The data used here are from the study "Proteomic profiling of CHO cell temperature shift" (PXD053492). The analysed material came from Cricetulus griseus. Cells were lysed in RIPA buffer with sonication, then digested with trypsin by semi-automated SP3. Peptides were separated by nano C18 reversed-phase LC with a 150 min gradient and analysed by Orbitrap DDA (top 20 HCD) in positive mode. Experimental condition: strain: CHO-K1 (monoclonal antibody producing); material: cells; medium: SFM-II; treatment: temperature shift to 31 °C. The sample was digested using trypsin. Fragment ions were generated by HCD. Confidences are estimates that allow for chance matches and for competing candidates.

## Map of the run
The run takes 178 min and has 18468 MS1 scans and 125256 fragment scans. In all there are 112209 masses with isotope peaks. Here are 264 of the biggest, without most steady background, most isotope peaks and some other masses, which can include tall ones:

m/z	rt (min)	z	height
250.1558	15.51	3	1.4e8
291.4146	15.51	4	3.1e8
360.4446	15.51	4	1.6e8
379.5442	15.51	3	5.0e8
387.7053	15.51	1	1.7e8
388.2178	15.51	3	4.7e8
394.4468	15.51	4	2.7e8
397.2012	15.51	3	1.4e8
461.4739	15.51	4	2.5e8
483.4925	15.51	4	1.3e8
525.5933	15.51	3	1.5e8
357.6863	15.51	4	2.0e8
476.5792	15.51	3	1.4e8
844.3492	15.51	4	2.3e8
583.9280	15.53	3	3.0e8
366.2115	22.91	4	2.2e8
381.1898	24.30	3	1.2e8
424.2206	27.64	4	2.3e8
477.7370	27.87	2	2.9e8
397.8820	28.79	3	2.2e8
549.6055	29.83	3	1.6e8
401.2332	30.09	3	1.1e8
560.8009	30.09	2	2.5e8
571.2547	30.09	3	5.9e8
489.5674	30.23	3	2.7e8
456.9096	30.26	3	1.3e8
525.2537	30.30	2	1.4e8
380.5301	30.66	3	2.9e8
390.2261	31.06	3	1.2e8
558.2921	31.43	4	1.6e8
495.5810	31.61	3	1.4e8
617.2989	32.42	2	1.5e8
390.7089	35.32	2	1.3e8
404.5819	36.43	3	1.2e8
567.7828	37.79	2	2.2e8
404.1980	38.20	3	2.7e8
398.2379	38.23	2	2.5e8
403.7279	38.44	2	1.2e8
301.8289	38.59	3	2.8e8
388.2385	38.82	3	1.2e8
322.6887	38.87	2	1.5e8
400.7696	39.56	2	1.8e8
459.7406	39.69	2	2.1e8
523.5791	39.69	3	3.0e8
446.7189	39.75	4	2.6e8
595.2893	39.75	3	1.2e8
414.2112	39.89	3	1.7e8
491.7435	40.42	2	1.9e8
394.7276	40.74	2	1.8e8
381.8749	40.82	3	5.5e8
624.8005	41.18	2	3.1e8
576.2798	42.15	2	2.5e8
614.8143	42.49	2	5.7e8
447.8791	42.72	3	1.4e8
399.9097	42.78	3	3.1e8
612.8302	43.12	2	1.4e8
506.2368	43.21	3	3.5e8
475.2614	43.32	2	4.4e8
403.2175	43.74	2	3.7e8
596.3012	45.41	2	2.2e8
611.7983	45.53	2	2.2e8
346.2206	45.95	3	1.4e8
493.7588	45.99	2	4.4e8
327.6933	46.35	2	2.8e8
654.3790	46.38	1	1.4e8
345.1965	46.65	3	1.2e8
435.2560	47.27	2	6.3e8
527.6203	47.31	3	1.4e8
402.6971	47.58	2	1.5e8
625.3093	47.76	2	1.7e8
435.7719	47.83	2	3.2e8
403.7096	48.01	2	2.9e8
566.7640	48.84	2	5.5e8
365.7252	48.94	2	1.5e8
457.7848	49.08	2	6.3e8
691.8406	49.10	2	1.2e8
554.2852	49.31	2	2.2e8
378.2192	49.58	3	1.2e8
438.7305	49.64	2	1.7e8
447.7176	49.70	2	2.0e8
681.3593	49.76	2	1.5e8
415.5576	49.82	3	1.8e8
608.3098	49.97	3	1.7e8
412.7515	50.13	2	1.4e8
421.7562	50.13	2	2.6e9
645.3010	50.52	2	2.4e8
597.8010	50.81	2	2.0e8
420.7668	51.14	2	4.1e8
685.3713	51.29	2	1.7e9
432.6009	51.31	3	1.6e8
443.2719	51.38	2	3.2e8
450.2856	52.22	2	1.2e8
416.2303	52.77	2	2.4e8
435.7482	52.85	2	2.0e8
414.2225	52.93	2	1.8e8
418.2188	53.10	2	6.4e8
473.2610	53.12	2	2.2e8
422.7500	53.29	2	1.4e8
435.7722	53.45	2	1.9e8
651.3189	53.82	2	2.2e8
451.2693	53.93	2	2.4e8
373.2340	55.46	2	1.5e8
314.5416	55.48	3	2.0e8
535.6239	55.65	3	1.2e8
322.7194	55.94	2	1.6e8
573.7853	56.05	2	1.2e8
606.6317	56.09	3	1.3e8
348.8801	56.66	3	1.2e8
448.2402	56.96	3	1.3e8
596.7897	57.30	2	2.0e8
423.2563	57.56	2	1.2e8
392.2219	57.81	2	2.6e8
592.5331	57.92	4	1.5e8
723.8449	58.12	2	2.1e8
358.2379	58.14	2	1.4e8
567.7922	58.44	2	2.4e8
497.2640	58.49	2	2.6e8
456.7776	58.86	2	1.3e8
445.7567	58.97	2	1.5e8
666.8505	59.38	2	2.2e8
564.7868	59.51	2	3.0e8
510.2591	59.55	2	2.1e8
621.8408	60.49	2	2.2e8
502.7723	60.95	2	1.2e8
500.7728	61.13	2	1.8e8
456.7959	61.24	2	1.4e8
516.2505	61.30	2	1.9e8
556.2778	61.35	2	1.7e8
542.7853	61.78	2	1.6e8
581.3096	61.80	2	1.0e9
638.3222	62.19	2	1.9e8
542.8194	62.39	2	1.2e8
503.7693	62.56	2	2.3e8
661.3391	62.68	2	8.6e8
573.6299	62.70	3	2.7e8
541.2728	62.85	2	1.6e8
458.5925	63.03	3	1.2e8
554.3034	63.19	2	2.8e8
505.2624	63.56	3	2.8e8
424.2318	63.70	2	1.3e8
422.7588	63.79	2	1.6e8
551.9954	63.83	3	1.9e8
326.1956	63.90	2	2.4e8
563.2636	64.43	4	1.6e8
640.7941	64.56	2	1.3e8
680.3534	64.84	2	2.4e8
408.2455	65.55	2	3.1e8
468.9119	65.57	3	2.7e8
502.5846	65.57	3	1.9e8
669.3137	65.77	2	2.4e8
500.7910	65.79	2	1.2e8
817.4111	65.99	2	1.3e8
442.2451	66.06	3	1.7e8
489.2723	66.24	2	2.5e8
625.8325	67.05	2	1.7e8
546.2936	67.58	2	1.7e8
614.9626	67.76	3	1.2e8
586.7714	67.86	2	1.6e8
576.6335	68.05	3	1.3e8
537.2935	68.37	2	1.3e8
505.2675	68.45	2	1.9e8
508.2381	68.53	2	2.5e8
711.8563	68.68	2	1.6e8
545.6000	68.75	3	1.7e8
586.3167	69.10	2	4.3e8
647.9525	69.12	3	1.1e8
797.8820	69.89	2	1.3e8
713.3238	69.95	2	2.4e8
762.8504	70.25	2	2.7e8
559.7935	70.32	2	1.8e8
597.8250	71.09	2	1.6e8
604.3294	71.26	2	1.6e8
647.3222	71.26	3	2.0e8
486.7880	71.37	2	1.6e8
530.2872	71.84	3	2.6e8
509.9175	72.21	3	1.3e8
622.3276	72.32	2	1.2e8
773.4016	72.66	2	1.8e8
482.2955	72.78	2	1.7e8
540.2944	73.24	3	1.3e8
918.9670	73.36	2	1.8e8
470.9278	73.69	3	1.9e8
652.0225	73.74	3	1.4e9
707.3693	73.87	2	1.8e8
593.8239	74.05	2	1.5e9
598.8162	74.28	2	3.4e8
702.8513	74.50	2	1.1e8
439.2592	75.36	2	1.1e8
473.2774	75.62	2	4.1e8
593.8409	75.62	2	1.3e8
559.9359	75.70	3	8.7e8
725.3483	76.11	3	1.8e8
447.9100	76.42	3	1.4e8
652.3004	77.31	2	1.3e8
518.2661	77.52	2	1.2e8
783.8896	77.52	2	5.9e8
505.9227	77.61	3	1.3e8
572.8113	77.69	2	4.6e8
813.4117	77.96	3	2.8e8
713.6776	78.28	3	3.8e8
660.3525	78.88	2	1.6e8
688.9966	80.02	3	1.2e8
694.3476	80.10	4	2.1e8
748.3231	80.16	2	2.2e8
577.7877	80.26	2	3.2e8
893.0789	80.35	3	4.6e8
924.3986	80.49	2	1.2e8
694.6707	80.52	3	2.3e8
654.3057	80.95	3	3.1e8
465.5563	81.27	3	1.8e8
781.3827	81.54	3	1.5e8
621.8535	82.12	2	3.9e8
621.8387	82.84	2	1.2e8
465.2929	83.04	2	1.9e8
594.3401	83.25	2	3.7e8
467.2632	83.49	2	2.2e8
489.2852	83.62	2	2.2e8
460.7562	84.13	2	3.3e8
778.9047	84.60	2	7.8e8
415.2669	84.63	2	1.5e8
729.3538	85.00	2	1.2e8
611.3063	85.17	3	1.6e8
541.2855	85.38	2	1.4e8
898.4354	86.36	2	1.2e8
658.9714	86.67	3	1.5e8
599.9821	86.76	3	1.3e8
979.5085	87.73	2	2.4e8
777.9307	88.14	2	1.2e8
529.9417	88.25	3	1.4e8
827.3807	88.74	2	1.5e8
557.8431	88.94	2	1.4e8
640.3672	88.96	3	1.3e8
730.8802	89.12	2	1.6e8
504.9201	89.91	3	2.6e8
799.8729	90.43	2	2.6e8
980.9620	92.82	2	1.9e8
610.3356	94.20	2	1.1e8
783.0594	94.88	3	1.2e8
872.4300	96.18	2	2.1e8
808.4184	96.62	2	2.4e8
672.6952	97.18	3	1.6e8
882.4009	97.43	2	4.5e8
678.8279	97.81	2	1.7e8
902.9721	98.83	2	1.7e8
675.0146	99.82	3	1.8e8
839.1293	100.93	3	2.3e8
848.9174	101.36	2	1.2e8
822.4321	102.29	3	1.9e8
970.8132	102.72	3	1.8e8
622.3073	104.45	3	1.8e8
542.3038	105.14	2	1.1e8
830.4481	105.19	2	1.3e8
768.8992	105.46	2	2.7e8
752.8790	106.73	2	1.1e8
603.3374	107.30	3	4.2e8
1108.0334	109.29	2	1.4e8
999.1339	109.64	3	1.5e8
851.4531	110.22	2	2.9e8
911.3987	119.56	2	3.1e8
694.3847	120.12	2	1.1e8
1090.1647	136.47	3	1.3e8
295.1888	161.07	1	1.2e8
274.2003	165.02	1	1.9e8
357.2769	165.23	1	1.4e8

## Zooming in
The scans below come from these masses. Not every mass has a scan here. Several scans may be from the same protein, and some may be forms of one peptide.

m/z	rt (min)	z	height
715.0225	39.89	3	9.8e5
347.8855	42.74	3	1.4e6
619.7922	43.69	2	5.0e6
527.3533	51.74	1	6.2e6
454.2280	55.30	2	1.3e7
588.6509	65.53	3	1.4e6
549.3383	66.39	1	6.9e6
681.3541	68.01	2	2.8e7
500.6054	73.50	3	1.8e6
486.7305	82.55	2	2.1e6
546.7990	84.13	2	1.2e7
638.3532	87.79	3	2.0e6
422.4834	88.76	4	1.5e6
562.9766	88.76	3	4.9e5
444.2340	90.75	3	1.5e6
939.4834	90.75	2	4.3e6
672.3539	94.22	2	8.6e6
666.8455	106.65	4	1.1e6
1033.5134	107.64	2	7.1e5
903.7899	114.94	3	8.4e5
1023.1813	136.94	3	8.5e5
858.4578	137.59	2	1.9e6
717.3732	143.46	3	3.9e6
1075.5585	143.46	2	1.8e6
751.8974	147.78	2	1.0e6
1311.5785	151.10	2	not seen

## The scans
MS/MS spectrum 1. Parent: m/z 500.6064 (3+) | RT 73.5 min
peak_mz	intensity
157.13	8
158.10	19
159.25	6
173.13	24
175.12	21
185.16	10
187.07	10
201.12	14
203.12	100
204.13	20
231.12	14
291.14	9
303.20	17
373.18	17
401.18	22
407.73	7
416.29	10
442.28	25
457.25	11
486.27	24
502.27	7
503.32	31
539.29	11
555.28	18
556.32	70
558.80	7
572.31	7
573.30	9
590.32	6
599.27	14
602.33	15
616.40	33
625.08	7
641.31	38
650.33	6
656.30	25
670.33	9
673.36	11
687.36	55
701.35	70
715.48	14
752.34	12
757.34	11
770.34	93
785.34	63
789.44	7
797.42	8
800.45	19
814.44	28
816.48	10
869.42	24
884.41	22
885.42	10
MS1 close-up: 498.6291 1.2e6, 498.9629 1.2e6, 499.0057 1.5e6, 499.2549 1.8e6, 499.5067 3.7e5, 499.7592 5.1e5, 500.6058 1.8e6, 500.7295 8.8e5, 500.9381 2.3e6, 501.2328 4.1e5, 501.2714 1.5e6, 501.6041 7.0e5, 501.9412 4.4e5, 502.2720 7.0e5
What each peak is:
* 785.34 = b7
* 616.40 = y6
* 503.32 = y5
* 656.30 = b6
* 401.18 = b3
* 884.41 = b8
* 204.13 = y2
* 303.20 = y3
* 373.18 = a3
* 715.48 = y7
* 599.27 = b5
* 757.34 = a7
* 416.29 = y4
* 291.14 = b5-H2O++
Ranking: {"RDEPTGEVLSLVGK": "almost certain, 99%"}
Source protein: U5 small nuclear ribonucleoprotein 200 kDa helicase (Snrnp200, A0A8C2MWE0)

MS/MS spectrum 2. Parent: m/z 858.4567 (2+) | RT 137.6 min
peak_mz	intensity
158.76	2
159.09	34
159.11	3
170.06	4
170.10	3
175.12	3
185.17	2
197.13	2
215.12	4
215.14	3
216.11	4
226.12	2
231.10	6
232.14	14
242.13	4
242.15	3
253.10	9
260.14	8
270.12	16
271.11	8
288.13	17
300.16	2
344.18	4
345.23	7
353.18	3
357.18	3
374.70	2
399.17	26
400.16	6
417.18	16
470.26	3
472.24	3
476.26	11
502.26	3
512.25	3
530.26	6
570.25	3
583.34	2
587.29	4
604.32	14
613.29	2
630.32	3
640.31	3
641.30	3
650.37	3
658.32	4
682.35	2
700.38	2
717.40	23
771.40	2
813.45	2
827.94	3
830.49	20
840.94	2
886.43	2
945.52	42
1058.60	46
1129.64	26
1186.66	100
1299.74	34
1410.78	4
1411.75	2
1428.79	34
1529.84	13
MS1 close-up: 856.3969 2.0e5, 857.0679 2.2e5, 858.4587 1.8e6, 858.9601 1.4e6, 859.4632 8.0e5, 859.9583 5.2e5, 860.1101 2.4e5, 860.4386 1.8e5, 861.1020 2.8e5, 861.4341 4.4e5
What each peak is:
* 1186.66 = y11
* 1058.60 = y9
* 945.52 = y8
* 1299.74 = y12
* 1428.79 = y13
* 159.09 = immonium W
* 1129.64 = y10
* 399.17 = b3-H2O
* 717.40 = y6
* 830.49 = y7
* 288.13 = b2
* 417.18 = b3
* 270.12 = b2-H2O
* 604.32 = y5
* 232.14 = y2
* 1529.84 = y14
* 476.26 = y4
* 260.14 = a2
* 345.23 = y3
* 231.10 = internal TE
* 530.26 = b4
* 344.18 = internal TEL
* 1410.78 = y13-H2O
* 658.32 = b6
* 215.12 = y2-NH3
* 587.29 = b5
* 640.31 = b6-H2O
* 630.32 = a6
* 502.26 = a4
* 175.12 = y1
* 650.37 = y12++
* 470.26 = internal DILQ
* 512.25 = b4-H2O
* 300.16 = internal ELG
* 771.40 = b7
* 886.43 = b8
* 700.38 = y6-NH3
* 1411.75 = y13-NH3
Ranking: {"WTELGALDILQMLGR": "almost certain, 99%"}
Source protein: U5 small nuclear ribonucleoprotein 200 kDa helicase (Snrnp200, A0A8C2MWE0)

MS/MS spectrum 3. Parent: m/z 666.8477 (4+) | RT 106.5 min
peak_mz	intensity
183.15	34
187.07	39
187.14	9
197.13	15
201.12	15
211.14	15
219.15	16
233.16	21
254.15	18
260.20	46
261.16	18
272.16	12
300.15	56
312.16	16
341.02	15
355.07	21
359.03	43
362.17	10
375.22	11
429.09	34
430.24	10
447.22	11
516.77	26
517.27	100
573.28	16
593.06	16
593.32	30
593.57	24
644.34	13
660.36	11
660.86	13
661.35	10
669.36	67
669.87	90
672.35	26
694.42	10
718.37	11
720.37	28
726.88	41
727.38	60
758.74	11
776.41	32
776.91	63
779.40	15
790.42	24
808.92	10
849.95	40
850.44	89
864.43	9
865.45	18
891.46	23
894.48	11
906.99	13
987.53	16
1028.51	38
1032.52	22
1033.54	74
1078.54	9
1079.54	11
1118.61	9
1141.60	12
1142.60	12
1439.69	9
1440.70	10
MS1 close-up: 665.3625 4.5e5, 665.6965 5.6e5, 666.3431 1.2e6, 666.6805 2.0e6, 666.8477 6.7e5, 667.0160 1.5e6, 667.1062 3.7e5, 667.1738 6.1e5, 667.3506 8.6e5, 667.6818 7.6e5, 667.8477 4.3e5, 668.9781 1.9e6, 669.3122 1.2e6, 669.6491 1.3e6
What each peak is:
* 300.15 = b3
* 260.20 = y2
* 187.07 = b2
* 660.86 = y12++ iso1
* 272.16 = a3
* 447.22 = b4
* 660.36 = y12++
* 187.14 = y3++
Ranking: {"EGIFPAVFVQPC(cam)PEAKSMTTTILK": "about even, 55%"}
Source protein: SH3 domain-containing protein 19 (Sh3d19, A0A9J7J7N0), if the peptide is right
Probable co-eluting peptide: ADIFVDPVLHTAC(cam)ALDIK/3 at m/z 666.68, with y3 375.22, y7 790.42, y8 891.46, y9 1028.51, y10 1141.60, b13 1439.69

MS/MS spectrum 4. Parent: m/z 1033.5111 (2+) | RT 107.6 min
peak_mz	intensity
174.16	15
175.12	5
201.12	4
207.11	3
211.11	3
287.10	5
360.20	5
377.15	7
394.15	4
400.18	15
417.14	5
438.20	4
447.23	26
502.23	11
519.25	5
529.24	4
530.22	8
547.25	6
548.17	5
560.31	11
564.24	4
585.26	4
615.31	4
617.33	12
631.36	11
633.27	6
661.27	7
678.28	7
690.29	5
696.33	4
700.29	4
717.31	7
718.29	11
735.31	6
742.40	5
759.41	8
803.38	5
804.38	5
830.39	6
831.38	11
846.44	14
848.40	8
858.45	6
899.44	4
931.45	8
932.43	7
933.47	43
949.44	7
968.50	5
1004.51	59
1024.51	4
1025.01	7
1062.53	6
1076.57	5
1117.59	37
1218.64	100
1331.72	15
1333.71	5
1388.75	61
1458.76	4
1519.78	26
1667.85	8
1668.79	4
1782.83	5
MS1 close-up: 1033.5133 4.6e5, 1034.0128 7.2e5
What each peak is:
* 1218.64 = y12
* 1388.75 = y14
* 1004.51 = y10
* 933.47 = y9
* 1117.59 = y11
* 1519.78 = y15
* 447.23 = y4
* 1331.72 = y13
* 400.18 = b4
* 846.44 = y8
* 631.36 = y6
* 560.31 = y5
* 718.29 = b7-NH3
* 831.38 = b8-NH3
* 931.45 = b9-H2O
* 530.22 = b5-NH3
* 759.41 = y7
* 848.40 = b8
* 1025.01 = prec-NH3++
* 949.44 = b9
* 932.43 = b9-NH3
* 717.31 = b7-H2O
* 661.27 = b6-NH3
* 377.15 = internal NDF
* 678.28 = b6
* 547.25 = b5
* 735.31 = b7
* 830.39 = b8-H2O
* 1062.53 = b10
* 287.10 = internal GND
* 360.20 = y3
* 175.12 = y1
* 1024.51 = prec-H2O++
* 201.12 = internal IS
* 529.24 = b5-H2O
Ranking: {"LGNDFMGITLASSQAISNAR": "almost certain, 99%"}
Source protein: Glyoxalase domain-containing protein 4 (Glod4, G3HTG9)

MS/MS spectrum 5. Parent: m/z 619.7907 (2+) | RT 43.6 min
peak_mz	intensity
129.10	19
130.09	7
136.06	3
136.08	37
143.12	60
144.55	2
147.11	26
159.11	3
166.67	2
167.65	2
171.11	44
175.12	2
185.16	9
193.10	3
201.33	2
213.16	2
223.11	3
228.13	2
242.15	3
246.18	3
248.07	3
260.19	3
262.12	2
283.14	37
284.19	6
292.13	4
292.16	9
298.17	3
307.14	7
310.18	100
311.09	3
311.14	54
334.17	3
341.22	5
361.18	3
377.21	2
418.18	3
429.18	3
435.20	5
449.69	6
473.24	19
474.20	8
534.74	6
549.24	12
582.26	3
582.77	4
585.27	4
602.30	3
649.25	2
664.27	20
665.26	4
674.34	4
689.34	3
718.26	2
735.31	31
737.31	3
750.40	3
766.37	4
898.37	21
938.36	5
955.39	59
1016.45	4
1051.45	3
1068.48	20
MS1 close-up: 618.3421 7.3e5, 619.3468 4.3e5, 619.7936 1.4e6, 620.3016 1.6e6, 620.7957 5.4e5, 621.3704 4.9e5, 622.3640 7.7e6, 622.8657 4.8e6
What each peak is:
* 143.12 = a2
* 955.39 = y8
* 171.11 = b2
* 136.08 = immonium Y
* 735.31 = y6
* 147.11 = y1
* 898.37 = y7
* 1068.48 = y9
* 664.27 = y5
* 129.10 = y1-H2O
* 549.24 = y4
* 185.16 = internal VL-CO
* 130.09 = y1-NH3
* 307.14 = y2
* 284.19 = b3
* 449.69 = y7++
* 534.74 = y9++
* 341.22 = b4
* 938.36 = y8-NH3
* 435.20 = y3
* 292.13 = internal GYA
* 1051.45 = y9-NH3
* 418.18 = y3-NH3
* 213.16 = internal VL
Ranking: {"AVLGYADNQC(cam)K": "almost certain, 99%"}
Source protein: Glyoxalase domain-containing protein 4 (Glod4, G3HTG9)

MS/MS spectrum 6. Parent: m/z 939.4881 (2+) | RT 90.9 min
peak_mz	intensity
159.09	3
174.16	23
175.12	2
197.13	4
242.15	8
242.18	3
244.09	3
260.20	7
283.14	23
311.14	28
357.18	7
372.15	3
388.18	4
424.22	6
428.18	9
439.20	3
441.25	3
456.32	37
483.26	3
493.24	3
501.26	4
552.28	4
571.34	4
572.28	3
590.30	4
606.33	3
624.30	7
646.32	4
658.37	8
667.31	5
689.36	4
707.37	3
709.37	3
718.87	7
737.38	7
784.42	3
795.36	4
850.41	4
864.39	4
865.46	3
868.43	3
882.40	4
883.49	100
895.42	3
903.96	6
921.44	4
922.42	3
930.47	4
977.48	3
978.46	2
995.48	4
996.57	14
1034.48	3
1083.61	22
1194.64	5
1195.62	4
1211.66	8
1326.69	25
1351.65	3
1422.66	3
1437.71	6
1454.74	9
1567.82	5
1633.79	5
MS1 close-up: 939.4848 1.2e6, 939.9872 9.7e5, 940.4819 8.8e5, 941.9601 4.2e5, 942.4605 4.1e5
What each peak is:
* 883.49 = y8
* 456.32 = y4
* 311.14 = b2
* 1326.69 = y12
* 283.14 = a2
* 1083.61 = y10
* 996.57 = y9
* 428.18 = internal PQSD
* 1454.74 = y13
* 242.15 = internal LQ
* 658.37 = y6
* 1211.66 = y11
* 260.20 = y2
* 357.18 = internal LQD
* 718.87 = y13-H2O++
* 624.30 = internal PQSDPV
* 424.22 = b3
* 1437.71 = y13-NH3
* 1194.64 = y11-NH3
* 1567.82 = y14
* 667.31 = b5
* 995.48 = b8
* 795.36 = b6
* 571.34 = y5
* 864.39 = b7-H2O
* 930.47 = prec-H2O++
* 882.40 = b7
* 197.13 = internal PV
* 552.28 = b4
* 244.09 = internal QD
* 977.48 = b8-H2O
* 372.15 = internal QDQ
* 1422.66 = b12
* 606.33 = y11++
* 865.46 = y8-H2O
* 784.42 = y14++
* 978.46 = b8-NH3
Ranking: {"FYLQDQSLPQSDPVLK": "highly likely, 90%"}
Source protein: Glyoxalase domain-containing protein 4 (Glod4, G3HTG9)

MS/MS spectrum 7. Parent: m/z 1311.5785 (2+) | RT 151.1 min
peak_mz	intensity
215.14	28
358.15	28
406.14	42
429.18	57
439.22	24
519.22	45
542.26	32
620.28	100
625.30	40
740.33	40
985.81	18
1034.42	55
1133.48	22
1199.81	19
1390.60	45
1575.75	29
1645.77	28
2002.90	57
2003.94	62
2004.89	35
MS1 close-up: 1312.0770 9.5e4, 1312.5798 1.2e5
What each peak is:
* 620.28 = b5
* 429.18 = internal PMEA
* 2002.90 = y16
* 1034.42 = y7
* 1390.60 = y10
* 519.22 = b4
* 406.14 = b3
* 625.30 = y4
* 740.33 = y5
* 542.26 = internal PMEAL
* 1645.77 = y13
* 358.15 = internal PME
* 215.14 = internal IT
* 439.22 = y3
* 1133.48 = y8
Ranking: {"C(pyrocam)VYITPMEALAEQVYMDWYEK": "more likely than not, 70%"}
Source protein: U5 small nuclear ribonucleoprotein 200 kDa helicase (Snrnp200, A0A8C2MWE0), if the peptide is right

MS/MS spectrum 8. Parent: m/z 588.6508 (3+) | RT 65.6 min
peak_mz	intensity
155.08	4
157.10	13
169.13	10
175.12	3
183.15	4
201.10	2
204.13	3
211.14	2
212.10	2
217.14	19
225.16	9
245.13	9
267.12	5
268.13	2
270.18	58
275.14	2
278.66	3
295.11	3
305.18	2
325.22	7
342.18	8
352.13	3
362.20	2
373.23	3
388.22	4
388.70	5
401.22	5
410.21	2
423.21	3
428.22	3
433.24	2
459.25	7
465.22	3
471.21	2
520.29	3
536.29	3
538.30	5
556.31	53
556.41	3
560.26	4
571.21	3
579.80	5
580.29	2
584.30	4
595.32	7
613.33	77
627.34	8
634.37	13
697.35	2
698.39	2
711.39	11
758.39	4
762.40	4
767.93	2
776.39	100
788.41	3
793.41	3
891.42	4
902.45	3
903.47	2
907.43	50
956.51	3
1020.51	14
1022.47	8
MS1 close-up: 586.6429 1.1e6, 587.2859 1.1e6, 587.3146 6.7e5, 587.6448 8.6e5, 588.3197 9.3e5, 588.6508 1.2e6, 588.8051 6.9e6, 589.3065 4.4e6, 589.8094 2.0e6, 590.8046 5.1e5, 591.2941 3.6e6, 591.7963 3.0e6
What each peak is:
* 634.37 = y6
* 711.39 = y14++
* 342.18 = b3
* 627.34 = y12++
* 956.51 = y9
* 175.12 = y1
* 520.29 = y5-NH3
* 201.10 = a2
* 767.93 = y15++
Ranking: {"MPLPAPSLGHQPPPAPR as its M+1 isotope": "about even, 60%"}
Source protein: YLP motif-containing protein 1 (I79_020077, G3I935), if the peptide is right

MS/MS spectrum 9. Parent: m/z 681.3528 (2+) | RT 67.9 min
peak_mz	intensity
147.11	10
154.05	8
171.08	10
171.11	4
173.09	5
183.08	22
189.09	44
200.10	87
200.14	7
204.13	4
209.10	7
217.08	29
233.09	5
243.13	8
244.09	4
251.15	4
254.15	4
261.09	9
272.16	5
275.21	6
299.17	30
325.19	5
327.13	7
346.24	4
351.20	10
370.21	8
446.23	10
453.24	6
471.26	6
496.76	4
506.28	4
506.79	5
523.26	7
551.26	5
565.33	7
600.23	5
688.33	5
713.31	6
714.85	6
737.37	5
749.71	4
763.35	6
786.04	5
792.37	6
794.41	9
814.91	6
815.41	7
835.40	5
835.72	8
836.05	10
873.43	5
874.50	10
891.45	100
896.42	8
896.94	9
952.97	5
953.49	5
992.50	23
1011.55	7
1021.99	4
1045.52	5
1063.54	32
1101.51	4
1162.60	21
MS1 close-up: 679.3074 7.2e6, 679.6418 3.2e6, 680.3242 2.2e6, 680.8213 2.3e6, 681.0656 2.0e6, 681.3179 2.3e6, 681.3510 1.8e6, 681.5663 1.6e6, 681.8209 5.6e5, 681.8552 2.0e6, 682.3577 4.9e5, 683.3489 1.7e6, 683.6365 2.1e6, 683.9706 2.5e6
What each peak is:
* 891.45 = y9
* 200.10 = b2
* 189.09 = internal DT-CO
* 1063.54 = y11
* 299.17 = b3
* 217.08 = internal DT
* 992.50 = y10
* 183.08 = b2-NH3
* 1162.60 = y12
* 351.20 = y3
* 147.11 = y1
* 446.23 = y9++
* 794.41 = y8
* 370.21 = b4
* 565.33 = y5
* 327.13 = internal PGGD
* 453.24 = b5-H2O
* 471.26 = b5
* 1045.52 = y11-H2O
* 272.16 = internal VAT
* 173.09 = internal AT
* 254.15 = internal VAT-H2O
* 171.11 = internal VA
* 204.13 = y2
* 496.76 = y10++
Ranking: {"AQVATPGGDTIFGK": "almost certain, 99%"}
Source protein: Histidine triad nucleotide binding protein 1 (Hint1, A0A8C2N0K0)

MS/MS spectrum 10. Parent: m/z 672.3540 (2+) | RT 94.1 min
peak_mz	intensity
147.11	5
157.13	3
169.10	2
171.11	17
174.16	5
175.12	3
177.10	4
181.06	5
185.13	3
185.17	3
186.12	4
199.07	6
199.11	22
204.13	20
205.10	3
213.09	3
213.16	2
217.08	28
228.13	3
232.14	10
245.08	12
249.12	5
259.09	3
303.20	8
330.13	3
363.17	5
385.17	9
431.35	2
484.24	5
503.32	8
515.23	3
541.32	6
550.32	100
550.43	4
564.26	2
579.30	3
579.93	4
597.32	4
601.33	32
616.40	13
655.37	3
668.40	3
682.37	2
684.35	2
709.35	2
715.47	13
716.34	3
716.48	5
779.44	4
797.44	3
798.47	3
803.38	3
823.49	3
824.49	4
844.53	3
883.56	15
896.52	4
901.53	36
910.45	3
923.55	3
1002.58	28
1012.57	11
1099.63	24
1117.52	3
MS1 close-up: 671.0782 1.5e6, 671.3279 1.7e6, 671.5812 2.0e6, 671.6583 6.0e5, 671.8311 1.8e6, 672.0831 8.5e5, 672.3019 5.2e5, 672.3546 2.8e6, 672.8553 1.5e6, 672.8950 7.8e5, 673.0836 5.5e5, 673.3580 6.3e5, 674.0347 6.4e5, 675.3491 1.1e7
Against scan 1, this peptide measures about 156.10 Da lighter. Recurring here: that scan's y2, y3, y5, y6 and y7. Shifted by that mass: that scan's b3 to 245.08 (b2 here).
What each peak is:
* 550.32 = y11++
* 901.53 = y9
* 1002.58 = y10
* 217.08 = a2
* 1099.63 = y11
* 199.11 = internal PT
* 204.13 = y2
* 171.11 = internal PT-CO
* 715.47 = y7
* 616.40 = y6
* 245.08 = b2
* 385.17 = internal EPTG
* 303.20 = y3
* 503.32 = y5
* 541.32 = y11-H2O++
* 147.11 = y1
* 484.24 = internal PTGEV
* 186.12 = y2-H2O
* 597.32 = internal PTGEVL
* 185.17 = internal VL-CO
* 213.16 = internal VL
Ranking: {"DEPTGEVLSLVGK": "almost certain, 99%"}
Source protein: U5 small nuclear ribonucleoprotein 200 kDa helicase (Snrnp200, A0A8C2MWE0)

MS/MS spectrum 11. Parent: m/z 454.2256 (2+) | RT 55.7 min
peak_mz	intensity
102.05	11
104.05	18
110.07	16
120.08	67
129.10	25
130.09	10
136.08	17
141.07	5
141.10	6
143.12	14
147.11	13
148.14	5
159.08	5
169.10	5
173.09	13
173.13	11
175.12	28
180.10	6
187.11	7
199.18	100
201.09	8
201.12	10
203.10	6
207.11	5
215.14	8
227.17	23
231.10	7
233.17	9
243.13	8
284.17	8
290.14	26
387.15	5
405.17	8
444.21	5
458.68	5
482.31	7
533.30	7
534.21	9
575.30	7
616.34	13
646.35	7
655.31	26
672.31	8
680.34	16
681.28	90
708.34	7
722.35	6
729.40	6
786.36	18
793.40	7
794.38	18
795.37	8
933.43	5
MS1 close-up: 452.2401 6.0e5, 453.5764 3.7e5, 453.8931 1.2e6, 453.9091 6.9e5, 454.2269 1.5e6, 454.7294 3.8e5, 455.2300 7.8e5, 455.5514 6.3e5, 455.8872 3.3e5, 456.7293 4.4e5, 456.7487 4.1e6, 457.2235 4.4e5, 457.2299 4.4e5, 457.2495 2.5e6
What each peak is:
* 199.18 = a2
* 681.28 = y5
* 120.08 = immonium F
* 175.12 = y1
* 290.14 = y2
* 227.17 = b2
* 102.05 = immonium E
* 534.21 = y4
* 405.17 = y3
Ranking: {"IIFEDDR": "almost certain, 99%"}
Source protein: Histidine triad nucleotide binding protein 1 (Hint1, A0A8C2N0K0)

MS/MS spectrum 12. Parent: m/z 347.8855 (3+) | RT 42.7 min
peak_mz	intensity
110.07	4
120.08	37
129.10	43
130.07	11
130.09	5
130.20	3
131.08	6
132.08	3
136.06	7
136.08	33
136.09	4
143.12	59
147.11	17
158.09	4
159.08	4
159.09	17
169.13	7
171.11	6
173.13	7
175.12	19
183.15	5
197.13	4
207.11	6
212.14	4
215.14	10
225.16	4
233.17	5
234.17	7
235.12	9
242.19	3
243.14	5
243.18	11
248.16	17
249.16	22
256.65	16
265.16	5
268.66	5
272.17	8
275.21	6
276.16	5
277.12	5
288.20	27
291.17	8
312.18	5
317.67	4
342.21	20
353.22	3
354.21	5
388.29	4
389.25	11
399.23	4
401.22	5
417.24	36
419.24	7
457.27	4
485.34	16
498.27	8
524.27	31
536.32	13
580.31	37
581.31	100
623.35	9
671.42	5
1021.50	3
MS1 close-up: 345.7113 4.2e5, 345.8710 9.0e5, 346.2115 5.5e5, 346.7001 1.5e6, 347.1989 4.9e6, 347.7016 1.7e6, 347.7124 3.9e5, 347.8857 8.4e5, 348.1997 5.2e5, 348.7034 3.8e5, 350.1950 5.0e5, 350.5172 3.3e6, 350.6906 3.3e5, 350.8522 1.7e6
What each peak is:
* 129.10 = y1-H2O
* 342.21 = prec-NH3+++
* 147.11 = y1
* 159.09 = immonium W
* 485.34 = y4
* 243.18 = y4++
* 275.21 = y2
* 671.42 = y5
* 354.21 = b3-NH3
* 130.09 = y1-NH3
* 388.29 = y3
* 457.27 = y7++
* 225.16 = b2-NH3
* 353.22 = b3-H2O
* 242.19 = b2
Ranking: {"KLEWPLKK": "highly likely, 90%"}
Source protein: Glyoxalase domain-containing protein 4 (Glod4, G3HTG9)

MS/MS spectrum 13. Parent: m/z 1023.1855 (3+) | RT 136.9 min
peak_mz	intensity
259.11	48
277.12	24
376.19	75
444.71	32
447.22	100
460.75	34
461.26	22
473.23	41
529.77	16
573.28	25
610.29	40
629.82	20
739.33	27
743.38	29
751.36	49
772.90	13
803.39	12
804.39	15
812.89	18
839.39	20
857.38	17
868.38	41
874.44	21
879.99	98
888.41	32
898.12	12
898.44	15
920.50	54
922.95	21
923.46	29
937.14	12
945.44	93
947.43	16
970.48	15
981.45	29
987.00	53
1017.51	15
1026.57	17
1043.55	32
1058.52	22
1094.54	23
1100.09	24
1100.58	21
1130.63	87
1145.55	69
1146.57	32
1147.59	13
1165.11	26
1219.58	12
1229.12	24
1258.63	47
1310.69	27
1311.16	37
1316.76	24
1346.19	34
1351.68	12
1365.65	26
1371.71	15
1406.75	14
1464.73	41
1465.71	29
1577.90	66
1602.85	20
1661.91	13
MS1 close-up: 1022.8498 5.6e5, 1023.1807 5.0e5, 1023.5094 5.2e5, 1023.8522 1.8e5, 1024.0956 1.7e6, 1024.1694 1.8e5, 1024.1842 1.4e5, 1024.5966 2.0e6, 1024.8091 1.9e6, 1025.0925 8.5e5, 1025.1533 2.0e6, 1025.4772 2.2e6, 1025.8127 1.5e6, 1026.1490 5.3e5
What each peak is:
* 1130.63 = y9
* 920.50 = y7
* 1464.73 = b12
* 460.75 = y7++
* 1365.65 = b11
* 1602.85 = y13
* 857.38 = b7
* 1017.51 = b17++
* 970.48 = b8
* 1406.75 = y11
Ranking: {"YAQDEHLITFFVPVFEPLPPQYFIR as its M+1 isotope": "about even, 40%"}
Source protein: U5 small nuclear ribonucleoprotein 200 kDa helicase (Snrnp200, A0A8C2MWE0), if the peptide is right

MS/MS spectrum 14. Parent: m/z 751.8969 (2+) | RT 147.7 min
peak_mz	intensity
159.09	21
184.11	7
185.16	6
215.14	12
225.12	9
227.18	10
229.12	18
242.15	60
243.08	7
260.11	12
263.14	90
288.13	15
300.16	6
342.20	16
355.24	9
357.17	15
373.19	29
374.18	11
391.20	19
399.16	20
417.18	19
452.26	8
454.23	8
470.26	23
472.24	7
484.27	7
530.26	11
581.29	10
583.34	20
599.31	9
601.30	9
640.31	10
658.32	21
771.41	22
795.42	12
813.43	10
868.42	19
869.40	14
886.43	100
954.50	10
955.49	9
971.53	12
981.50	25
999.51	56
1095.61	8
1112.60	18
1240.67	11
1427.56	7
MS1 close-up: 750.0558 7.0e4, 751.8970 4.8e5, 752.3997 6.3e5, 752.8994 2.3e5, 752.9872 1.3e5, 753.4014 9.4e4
Relative to scan 2, the neutral mass is about 213.12 Da lighter. Recurring here: that scan's b2, b3, b4, b6, b7 and b8. Moved by the same mass: scan 2's y4 to 263.14 (y2 here), y5 to 391.20 (y3 here).
What each peak is:
* 886.43 = b8
* 263.14 = y2
* 242.15 = internal LQ
* 999.51 = b9
* 981.50 = b9-H2O
* 470.26 = internal DILQ
* 771.41 = b7
* 159.09 = immonium W
* 658.32 = b6
* 399.16 = b3-H2O
* 391.20 = y3
* 417.18 = b3
* 868.42 = b8-H2O
* 229.12 = internal LD
* 1112.60 = b10
* 342.20 = internal LDI
* 357.17 = internal GALD
* 288.13 = b2
* 971.53 = a9
* 260.11 = internal QM
* 1240.67 = b11
* 374.18 = y3-NH3
* 530.26 = b4
* 640.31 = b6-H2O
* 227.18 = internal IL
* 355.24 = internal ILQ
Ranking: {"WTELGALDILQML": "almost certain, 99%"}
Source protein: U5 small nuclear ribonucleoprotein 200 kDa helicase (Snrnp200, A0A8C2MWE0)

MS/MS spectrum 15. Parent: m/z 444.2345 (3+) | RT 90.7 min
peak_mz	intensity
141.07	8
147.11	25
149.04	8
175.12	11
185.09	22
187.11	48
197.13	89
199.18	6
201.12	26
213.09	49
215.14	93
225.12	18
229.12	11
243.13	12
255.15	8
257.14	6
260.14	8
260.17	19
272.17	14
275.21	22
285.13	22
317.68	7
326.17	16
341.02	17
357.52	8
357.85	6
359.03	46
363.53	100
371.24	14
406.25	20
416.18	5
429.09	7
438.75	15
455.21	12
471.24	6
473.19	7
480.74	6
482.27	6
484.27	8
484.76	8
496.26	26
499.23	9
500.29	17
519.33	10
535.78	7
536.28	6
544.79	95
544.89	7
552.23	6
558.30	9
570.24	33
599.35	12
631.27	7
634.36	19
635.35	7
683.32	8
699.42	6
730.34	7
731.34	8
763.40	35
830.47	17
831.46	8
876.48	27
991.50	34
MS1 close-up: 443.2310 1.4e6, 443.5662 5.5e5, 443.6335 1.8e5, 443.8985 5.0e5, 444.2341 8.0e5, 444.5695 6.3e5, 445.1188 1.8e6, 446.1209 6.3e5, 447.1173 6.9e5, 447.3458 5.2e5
What each peak is:
* 363.53 = y9+++
* 544.79 = y9++
* 215.14 = a2
* 763.40 = y6
* 991.50 = y8
* 570.24 = internal PDLED
* 876.48 = y7
* 496.26 = y8++
* 147.11 = y1
* 275.21 = y2
* 406.25 = y3
* 260.17 = y4++
* 634.36 = y5
* 225.12 = b2-H2O
* 326.17 = internal LPD
* 438.75 = y7++
* 455.21 = b4
* 243.13 = b2
* 519.33 = y4
* 683.32 = internal PDLEDL
* 535.78 = y9-H2O++
* 473.19 = internal DLED
* 317.68 = y5++
* 536.28 = y9-NH3++
Ranking: {"ELPDLEDLMKK": "almost certain, 99%"}
Source protein: Glyoxalase domain-containing protein 4 (Glod4, G3HTG9)

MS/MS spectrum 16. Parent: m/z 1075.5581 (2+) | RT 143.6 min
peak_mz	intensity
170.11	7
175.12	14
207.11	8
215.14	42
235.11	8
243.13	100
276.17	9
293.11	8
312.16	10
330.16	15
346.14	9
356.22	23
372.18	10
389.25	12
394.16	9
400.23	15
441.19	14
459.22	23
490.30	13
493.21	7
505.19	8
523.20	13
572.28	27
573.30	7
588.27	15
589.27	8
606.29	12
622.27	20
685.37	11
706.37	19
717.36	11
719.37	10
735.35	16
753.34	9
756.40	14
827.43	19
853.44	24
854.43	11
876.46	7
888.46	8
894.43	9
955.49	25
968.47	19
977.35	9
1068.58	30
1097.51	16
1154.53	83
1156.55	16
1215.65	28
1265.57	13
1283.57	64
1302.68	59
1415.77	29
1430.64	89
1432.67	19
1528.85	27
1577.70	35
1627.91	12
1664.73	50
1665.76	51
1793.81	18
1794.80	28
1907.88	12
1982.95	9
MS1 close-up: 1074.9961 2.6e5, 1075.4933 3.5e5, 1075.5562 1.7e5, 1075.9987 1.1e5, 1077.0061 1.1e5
What each peak is:
* 1302.68 = y12
* 1068.58 = y10
* 1415.77 = y13
* 1215.65 = y11
* 1528.85 = y14
* 572.28 = y5
* 955.49 = y9
* 622.27 = b5
* 827.43 = y8
* 735.35 = b6
* 400.23 = y3
* 756.40 = y7
* 175.12 = y1
* 523.20 = b4
* 1627.91 = y15
* 685.37 = y6
* 394.16 = b3
* 505.19 = b4-H2O
Ranking: {"ETYEVLLSFIQAALGDQPR": "almost certain, 98%"}
Source protein: U5 small nuclear ribonucleoprotein 200 kDa helicase (Snrnp200, A0A8C2MWE0)
Probable co-eluting peptide: IEIESFFEGEDFSETLTR/2 at m/z 1074.99, with b2 243.13, y2 276.17, b3 356.22, y3 389.25, y4 490.30, y7 853.44, y8 968.47, y9 1097.51, y10 1154.53, y11 1283.57, y12 1430.64, y13 1577.70, y14 1664.73

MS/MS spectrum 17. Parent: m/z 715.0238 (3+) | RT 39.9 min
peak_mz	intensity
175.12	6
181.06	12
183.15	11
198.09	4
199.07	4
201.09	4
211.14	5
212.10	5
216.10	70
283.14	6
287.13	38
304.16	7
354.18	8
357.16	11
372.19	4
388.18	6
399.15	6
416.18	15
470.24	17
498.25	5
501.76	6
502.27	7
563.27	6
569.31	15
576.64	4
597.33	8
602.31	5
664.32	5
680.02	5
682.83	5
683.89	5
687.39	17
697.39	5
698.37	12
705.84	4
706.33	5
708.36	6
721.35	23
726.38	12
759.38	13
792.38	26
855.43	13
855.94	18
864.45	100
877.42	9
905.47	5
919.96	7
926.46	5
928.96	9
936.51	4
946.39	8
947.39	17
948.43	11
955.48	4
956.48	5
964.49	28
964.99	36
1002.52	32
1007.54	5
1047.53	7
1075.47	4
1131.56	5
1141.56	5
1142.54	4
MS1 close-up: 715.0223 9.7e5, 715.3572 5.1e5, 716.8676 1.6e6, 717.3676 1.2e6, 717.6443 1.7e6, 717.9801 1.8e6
What each peak is:
* 864.45 = y17++
* 216.10 = b2
* 287.13 = b3
* 964.99 = y19++ iso1
* 1002.52 = y10
* 964.49 = y19++
* 792.38 = y8
* 721.35 = y7
* 855.94 = y17-NH3++
* 416.18 = b4
* 855.43 = y17-H2O++
* 759.38 = y15++
* 183.15 = internal PL-CO
* 928.96 = y18++
* 597.33 = internal PLSGNK
* 919.96 = y18-H2O++
* 501.76 = y10++
* 563.27 = y5
* 399.15 = b4-NH3
* 388.18 = y8-NH3++
* 1131.56 = y11
* 211.14 = internal PL
* 905.47 = y9
* 664.32 = y6
* 498.25 = b10-NH3++
* 199.07 = b2-NH3
* 955.48 = y19-H2O++
* 201.09 = internal AE
* 198.09 = b2-H2O
* 372.19 = y3-NH3
Ranking: {"SQAEPLSGNKEPLAGTSSNQK": "almost certain, 99%"}
Source protein: YLP motif-containing protein 1 (I79_020077, G3I935)

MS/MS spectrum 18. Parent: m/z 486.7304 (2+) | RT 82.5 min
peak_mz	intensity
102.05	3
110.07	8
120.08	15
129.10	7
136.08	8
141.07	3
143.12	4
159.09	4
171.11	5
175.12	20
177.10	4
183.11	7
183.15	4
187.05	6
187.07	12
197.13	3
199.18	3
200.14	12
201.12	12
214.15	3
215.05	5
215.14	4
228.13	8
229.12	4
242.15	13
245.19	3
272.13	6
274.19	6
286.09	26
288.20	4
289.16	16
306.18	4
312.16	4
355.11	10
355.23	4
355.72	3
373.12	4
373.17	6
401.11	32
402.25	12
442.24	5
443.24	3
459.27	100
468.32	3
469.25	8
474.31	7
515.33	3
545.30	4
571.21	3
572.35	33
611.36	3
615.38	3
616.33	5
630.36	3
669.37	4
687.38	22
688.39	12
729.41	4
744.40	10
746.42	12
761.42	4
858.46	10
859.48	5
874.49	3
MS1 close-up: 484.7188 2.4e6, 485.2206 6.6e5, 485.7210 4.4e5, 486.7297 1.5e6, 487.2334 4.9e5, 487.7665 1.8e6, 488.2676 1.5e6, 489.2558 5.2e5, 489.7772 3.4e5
What each peak is:
* 459.27 = y4
* 572.35 = y5
* 401.11 = b4
* 286.09 = b3
* 687.38 = y6
* 175.12 = y1
* 289.16 = y2
* 402.25 = y3
* 187.07 = internal AD
* 200.14 = internal LN-CO
* 201.12 = internal DL-CO
* 228.13 = internal LN
* 187.05 = a2
* 272.13 = y2-NH3
* 171.11 = internal LG
* 215.05 = b2
* 442.24 = y4-NH3
* 229.12 = internal DL
* 143.12 = internal LG-CO
* 373.12 = a4
* 669.37 = y6-H2O
* 571.21 = b6
Ranking: {"C(pyrocam)AADLGLNR": "more likely than not, 75%"}
Source protein: Histidine triad nucleotide binding protein 1 (Hint1, A0A8C2N0K0), if the peptide is right

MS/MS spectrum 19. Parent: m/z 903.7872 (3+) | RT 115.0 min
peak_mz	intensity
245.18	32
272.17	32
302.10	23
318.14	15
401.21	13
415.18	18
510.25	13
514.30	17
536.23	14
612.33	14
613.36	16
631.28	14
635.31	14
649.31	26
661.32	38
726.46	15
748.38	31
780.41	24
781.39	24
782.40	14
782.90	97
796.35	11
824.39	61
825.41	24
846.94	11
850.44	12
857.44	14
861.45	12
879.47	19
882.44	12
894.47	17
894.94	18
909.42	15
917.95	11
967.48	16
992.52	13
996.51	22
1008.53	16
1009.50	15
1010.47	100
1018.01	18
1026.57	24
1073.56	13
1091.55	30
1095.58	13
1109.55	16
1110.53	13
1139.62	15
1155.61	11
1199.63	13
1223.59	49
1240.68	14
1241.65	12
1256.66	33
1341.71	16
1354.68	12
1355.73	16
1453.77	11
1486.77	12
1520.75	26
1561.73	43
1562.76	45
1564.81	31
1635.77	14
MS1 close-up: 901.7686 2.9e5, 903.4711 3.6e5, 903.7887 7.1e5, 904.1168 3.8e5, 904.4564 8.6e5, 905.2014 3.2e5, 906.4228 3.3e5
What each peak is:
* 1010.47 = y8
* 824.39 = y7
* 1223.59 = y10
* 661.32 = y6
* 1091.55 = y19++
* 1520.75 = y13
* 302.10 = b3
* 1018.01 = y18++
* 415.18 = b4
* 1109.55 = y9
* 967.48 = y17++
* 1009.50 = y18-NH3++
* 1635.77 = y14
* 857.44 = b8-H2O
* 510.25 = b5-H2O
* 850.44 = b16++
* 882.44 = y15++
* 1486.77 = b14
* 917.95 = y16++
Ranking: {"EGDLLFTVAKDPTVNVWYSVNGER": "almost certain, 99%"}
Source protein: Eukaryotic translation initiation factor 3 subunit I (Eif3i, A0A8C2MPX7)
Probable co-eluting peptide: FSTETTFLVDKYEIL/2 at m/z 903.46, with y2 245.18, y6 780.41, y9 1139.62, y10 1240.68, b13 1561.73

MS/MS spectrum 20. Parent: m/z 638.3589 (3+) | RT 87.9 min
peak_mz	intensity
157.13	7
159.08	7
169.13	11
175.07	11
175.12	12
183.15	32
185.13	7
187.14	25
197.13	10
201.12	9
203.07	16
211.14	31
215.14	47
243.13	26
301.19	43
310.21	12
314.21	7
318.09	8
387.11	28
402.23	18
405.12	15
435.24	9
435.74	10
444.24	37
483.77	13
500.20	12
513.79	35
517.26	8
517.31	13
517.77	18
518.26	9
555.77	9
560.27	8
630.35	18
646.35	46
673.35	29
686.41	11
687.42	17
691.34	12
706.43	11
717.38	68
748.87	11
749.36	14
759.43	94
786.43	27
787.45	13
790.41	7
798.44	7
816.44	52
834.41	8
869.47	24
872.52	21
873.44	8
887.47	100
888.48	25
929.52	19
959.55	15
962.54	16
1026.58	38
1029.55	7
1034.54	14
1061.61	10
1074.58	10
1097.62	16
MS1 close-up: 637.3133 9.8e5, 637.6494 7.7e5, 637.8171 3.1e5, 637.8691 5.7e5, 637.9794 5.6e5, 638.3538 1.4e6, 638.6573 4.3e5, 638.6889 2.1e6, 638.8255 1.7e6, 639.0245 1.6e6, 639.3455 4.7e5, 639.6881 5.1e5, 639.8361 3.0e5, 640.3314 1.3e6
What each peak is:
* 717.38 = y7
* 816.44 = y8
* 215.14 = internal LT
* 301.19 = y3
* 1026.58 = y10
* 513.79 = y10++
* 183.15 = internal PL-CO
* 211.14 = internal PL
* 673.35 = b6
* 786.43 = b7
* 187.14 = internal LT-CO
* 869.47 = b8-H2O
* 929.52 = y9
* 402.23 = y4
* 630.35 = y6
* 1097.62 = b10
* 483.77 = b9-H2O++
* 310.21 = internal PLV
* 197.13 = internal LT-H2O
* 201.12 = internal SI
* 435.24 = b8-H2O++
* 560.27 = b5
* 517.26 = y5
* 314.21 = internal SIL
* 798.44 = y8-H2O
Ranking: {"KESQSILTPLVSLDTPGK": "almost certain, 99%"}
Source protein: Glyoxalase domain-containing protein 4 (Glod4, G3HTG9)
Probable co-eluting peptide: DSDSILETLQR/2 at m/z 638.82, with y1 175.12, b2 203.07, b3 318.09, b4 405.12, y4 517.31, y5 646.35, y6 759.43, y7 872.52, y8 959.55, y9 1074.58

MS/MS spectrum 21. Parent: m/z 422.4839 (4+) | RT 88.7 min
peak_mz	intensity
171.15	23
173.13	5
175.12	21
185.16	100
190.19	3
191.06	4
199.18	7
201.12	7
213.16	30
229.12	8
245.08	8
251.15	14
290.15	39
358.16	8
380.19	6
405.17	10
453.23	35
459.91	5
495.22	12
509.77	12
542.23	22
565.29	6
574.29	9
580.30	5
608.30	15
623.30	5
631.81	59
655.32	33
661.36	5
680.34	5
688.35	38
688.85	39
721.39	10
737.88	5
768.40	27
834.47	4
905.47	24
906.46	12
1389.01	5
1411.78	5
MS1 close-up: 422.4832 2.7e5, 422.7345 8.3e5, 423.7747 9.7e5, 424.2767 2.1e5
What each peak is:
* 185.16 = a2
* 631.81 = y10++
* 688.85 = y11++ iso1
* 290.15 = y2
* 688.35 = y11++
* 453.23 = y7++
* 655.32 = y5
* 213.16 = b2
* 768.40 = y6
* 905.47 = y7
* 542.23 = y4
* 175.12 = y1
* 251.15 = internal IH
* 495.22 = internal DEIH
* 509.77 = y8++
* 405.17 = y3
* 574.29 = y9++
* 229.12 = internal LD
* 245.08 = internal DE
* 358.16 = internal LDE
* 201.12 = internal LD-CO
* 380.19 = internal EIH
* 565.29 = y9-H2O++
* 623.30 = y10-NH3++
* 737.88 = y12++
Ranking: {"LVVLDEIHLLHDDR": "almost certain, 99%"}
Source protein: U5 small nuclear ribonucleoprotein 200 kDa helicase (Snrnp200, A0A8C2MWE0)

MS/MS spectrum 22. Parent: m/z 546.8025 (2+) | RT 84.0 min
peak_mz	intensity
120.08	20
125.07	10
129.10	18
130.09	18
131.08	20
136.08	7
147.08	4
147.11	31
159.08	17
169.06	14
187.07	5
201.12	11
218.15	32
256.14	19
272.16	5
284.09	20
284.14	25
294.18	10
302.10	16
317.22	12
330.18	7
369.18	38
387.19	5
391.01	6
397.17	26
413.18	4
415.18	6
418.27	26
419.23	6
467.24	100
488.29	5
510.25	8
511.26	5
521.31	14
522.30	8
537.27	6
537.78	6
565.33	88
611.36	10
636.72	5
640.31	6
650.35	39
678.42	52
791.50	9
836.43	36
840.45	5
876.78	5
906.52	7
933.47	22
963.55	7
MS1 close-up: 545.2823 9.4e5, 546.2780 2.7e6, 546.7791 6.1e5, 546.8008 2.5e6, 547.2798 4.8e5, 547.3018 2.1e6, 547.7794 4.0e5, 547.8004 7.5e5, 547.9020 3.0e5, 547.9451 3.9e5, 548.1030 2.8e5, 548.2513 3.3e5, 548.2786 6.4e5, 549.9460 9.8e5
What each peak is:
* 565.33 = y5
* 678.42 = y6
* 218.15 = y2
* 147.11 = y1
* 397.17 = b4-H2O
* 418.27 = y4
* 284.09 = b3-H2O
* 120.08 = immonium F
* 129.10 = y1-H2O
* 130.09 = y1-NH3
* 159.08 = a2
* 302.10 = b3
* 169.06 = b2-H2O
* 317.22 = y3
* 201.12 = y2-NH3
* 791.50 = y7
* 510.25 = b5-H2O
* 963.55 = y9
* 906.52 = y8
* 415.18 = b4
* 419.23 = internal FTVA
* 387.19 = a4
* 272.16 = internal TVA
* 187.07 = b2
Ranking: {"EGDLLFTVAK": "highly likely, 90%"}
Source protein: Eukaryotic translation initiation factor 3 subunit I (Eif3i, A0A8C2MPX7)

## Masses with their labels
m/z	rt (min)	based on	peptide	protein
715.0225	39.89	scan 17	SQAEPLSGNKEPLAGTSSNQK	YLP motif-containing protein 1 (G3I935)
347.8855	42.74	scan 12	KLEWPLKK	Glod4
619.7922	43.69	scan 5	AVLGYADNQC(cam)K	Glod4
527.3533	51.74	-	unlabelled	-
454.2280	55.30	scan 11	IIFEDDR	Hint1
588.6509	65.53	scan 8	MPLPAPSLGHQPPPAPR as its M+1 isotope (uncertain)	YLP motif-containing protein 1 (G3I935), if the peptide is right
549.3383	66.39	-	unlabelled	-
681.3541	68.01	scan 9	AQVATPGGDTIFGK	Hint1
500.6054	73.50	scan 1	RDEPTGEVLSLVGK	Snrnp200
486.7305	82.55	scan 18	C(pyrocam)AADLGLNR (uncertain)	Hint1, if the peptide is right
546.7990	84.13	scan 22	EGDLLFTVAK	Eif3i
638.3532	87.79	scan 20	KESQSILTPLVSLDTPGK	Glod4
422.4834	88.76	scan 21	LVVLDEIHLLHDDR	Snrnp200
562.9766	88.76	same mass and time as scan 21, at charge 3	LVVLDEIHLLHDDR	Snrnp200
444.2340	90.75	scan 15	ELPDLEDLMKK	Glod4
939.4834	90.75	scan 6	FYLQDQSLPQSDPVLK	Glod4
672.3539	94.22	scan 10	DEPTGEVLSLVGK	Snrnp200
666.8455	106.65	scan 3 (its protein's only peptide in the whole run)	EGIFPAVFVQPC(cam)PEAKSMTTTILK (uncertain)	Sh3d19, if the peptide is right (rests on one peptide)
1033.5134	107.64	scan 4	LGNDFMGITLASSQAISNAR	Glod4
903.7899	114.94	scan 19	EGDLLFTVAKDPTVNVWYSVNGER	Eif3i
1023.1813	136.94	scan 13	YAQDEHLITFFVPVFEPLPPQYFIR as its M+1 isotope (only a guess)	Snrnp200, if the peptide is right
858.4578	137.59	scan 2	WTELGALDILQMLGR	Snrnp200
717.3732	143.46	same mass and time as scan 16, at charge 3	ETYEVLLSFIQAALGDQPR	Snrnp200
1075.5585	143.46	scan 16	ETYEVLLSFIQAALGDQPR	Snrnp200
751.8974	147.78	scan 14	WTELGALDILQML	Snrnp200
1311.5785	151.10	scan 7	C(pyrocam)VYITPMEALAEQVYMDWYEK (uncertain)	Snrnp200, if the peptide is right

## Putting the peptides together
- Scans 1, 2, 10, 14, 16 and 21: 6 peptides of U5 small nuclear ribonucleoprotein 200 kDa helicase (Snrnp200, A0A8C2MWE0). These scans cover residues 33-46, 111-129, 611-624 and 841-855 of its 2136 residues. Scans 7 and 13 may belong here too.
- Scans 4, 5, 6, 12, 15 and 20: 6 peptides of Glyoxalase domain-containing protein 4 (Glod4, G3HTG9). These scans cover residues 82-109, 125-140, 173-183 and 210-237 of its 298 residues.
- Scans 9 and 11: 2 peptides of Histidine triad nucleotide binding protein 1 (Hint1, A0A8C2N0K0). These scans cover residues 8-21 and 31-37 of its 126 residues. Scan 18 may belong here too.
- Scans 19 and 22: 2 peptides of Eukaryotic translation initiation factor 3 subunit I (Eif3i, A0A8C2MPX7). These scans cover residues 30-53 of its 334 residues.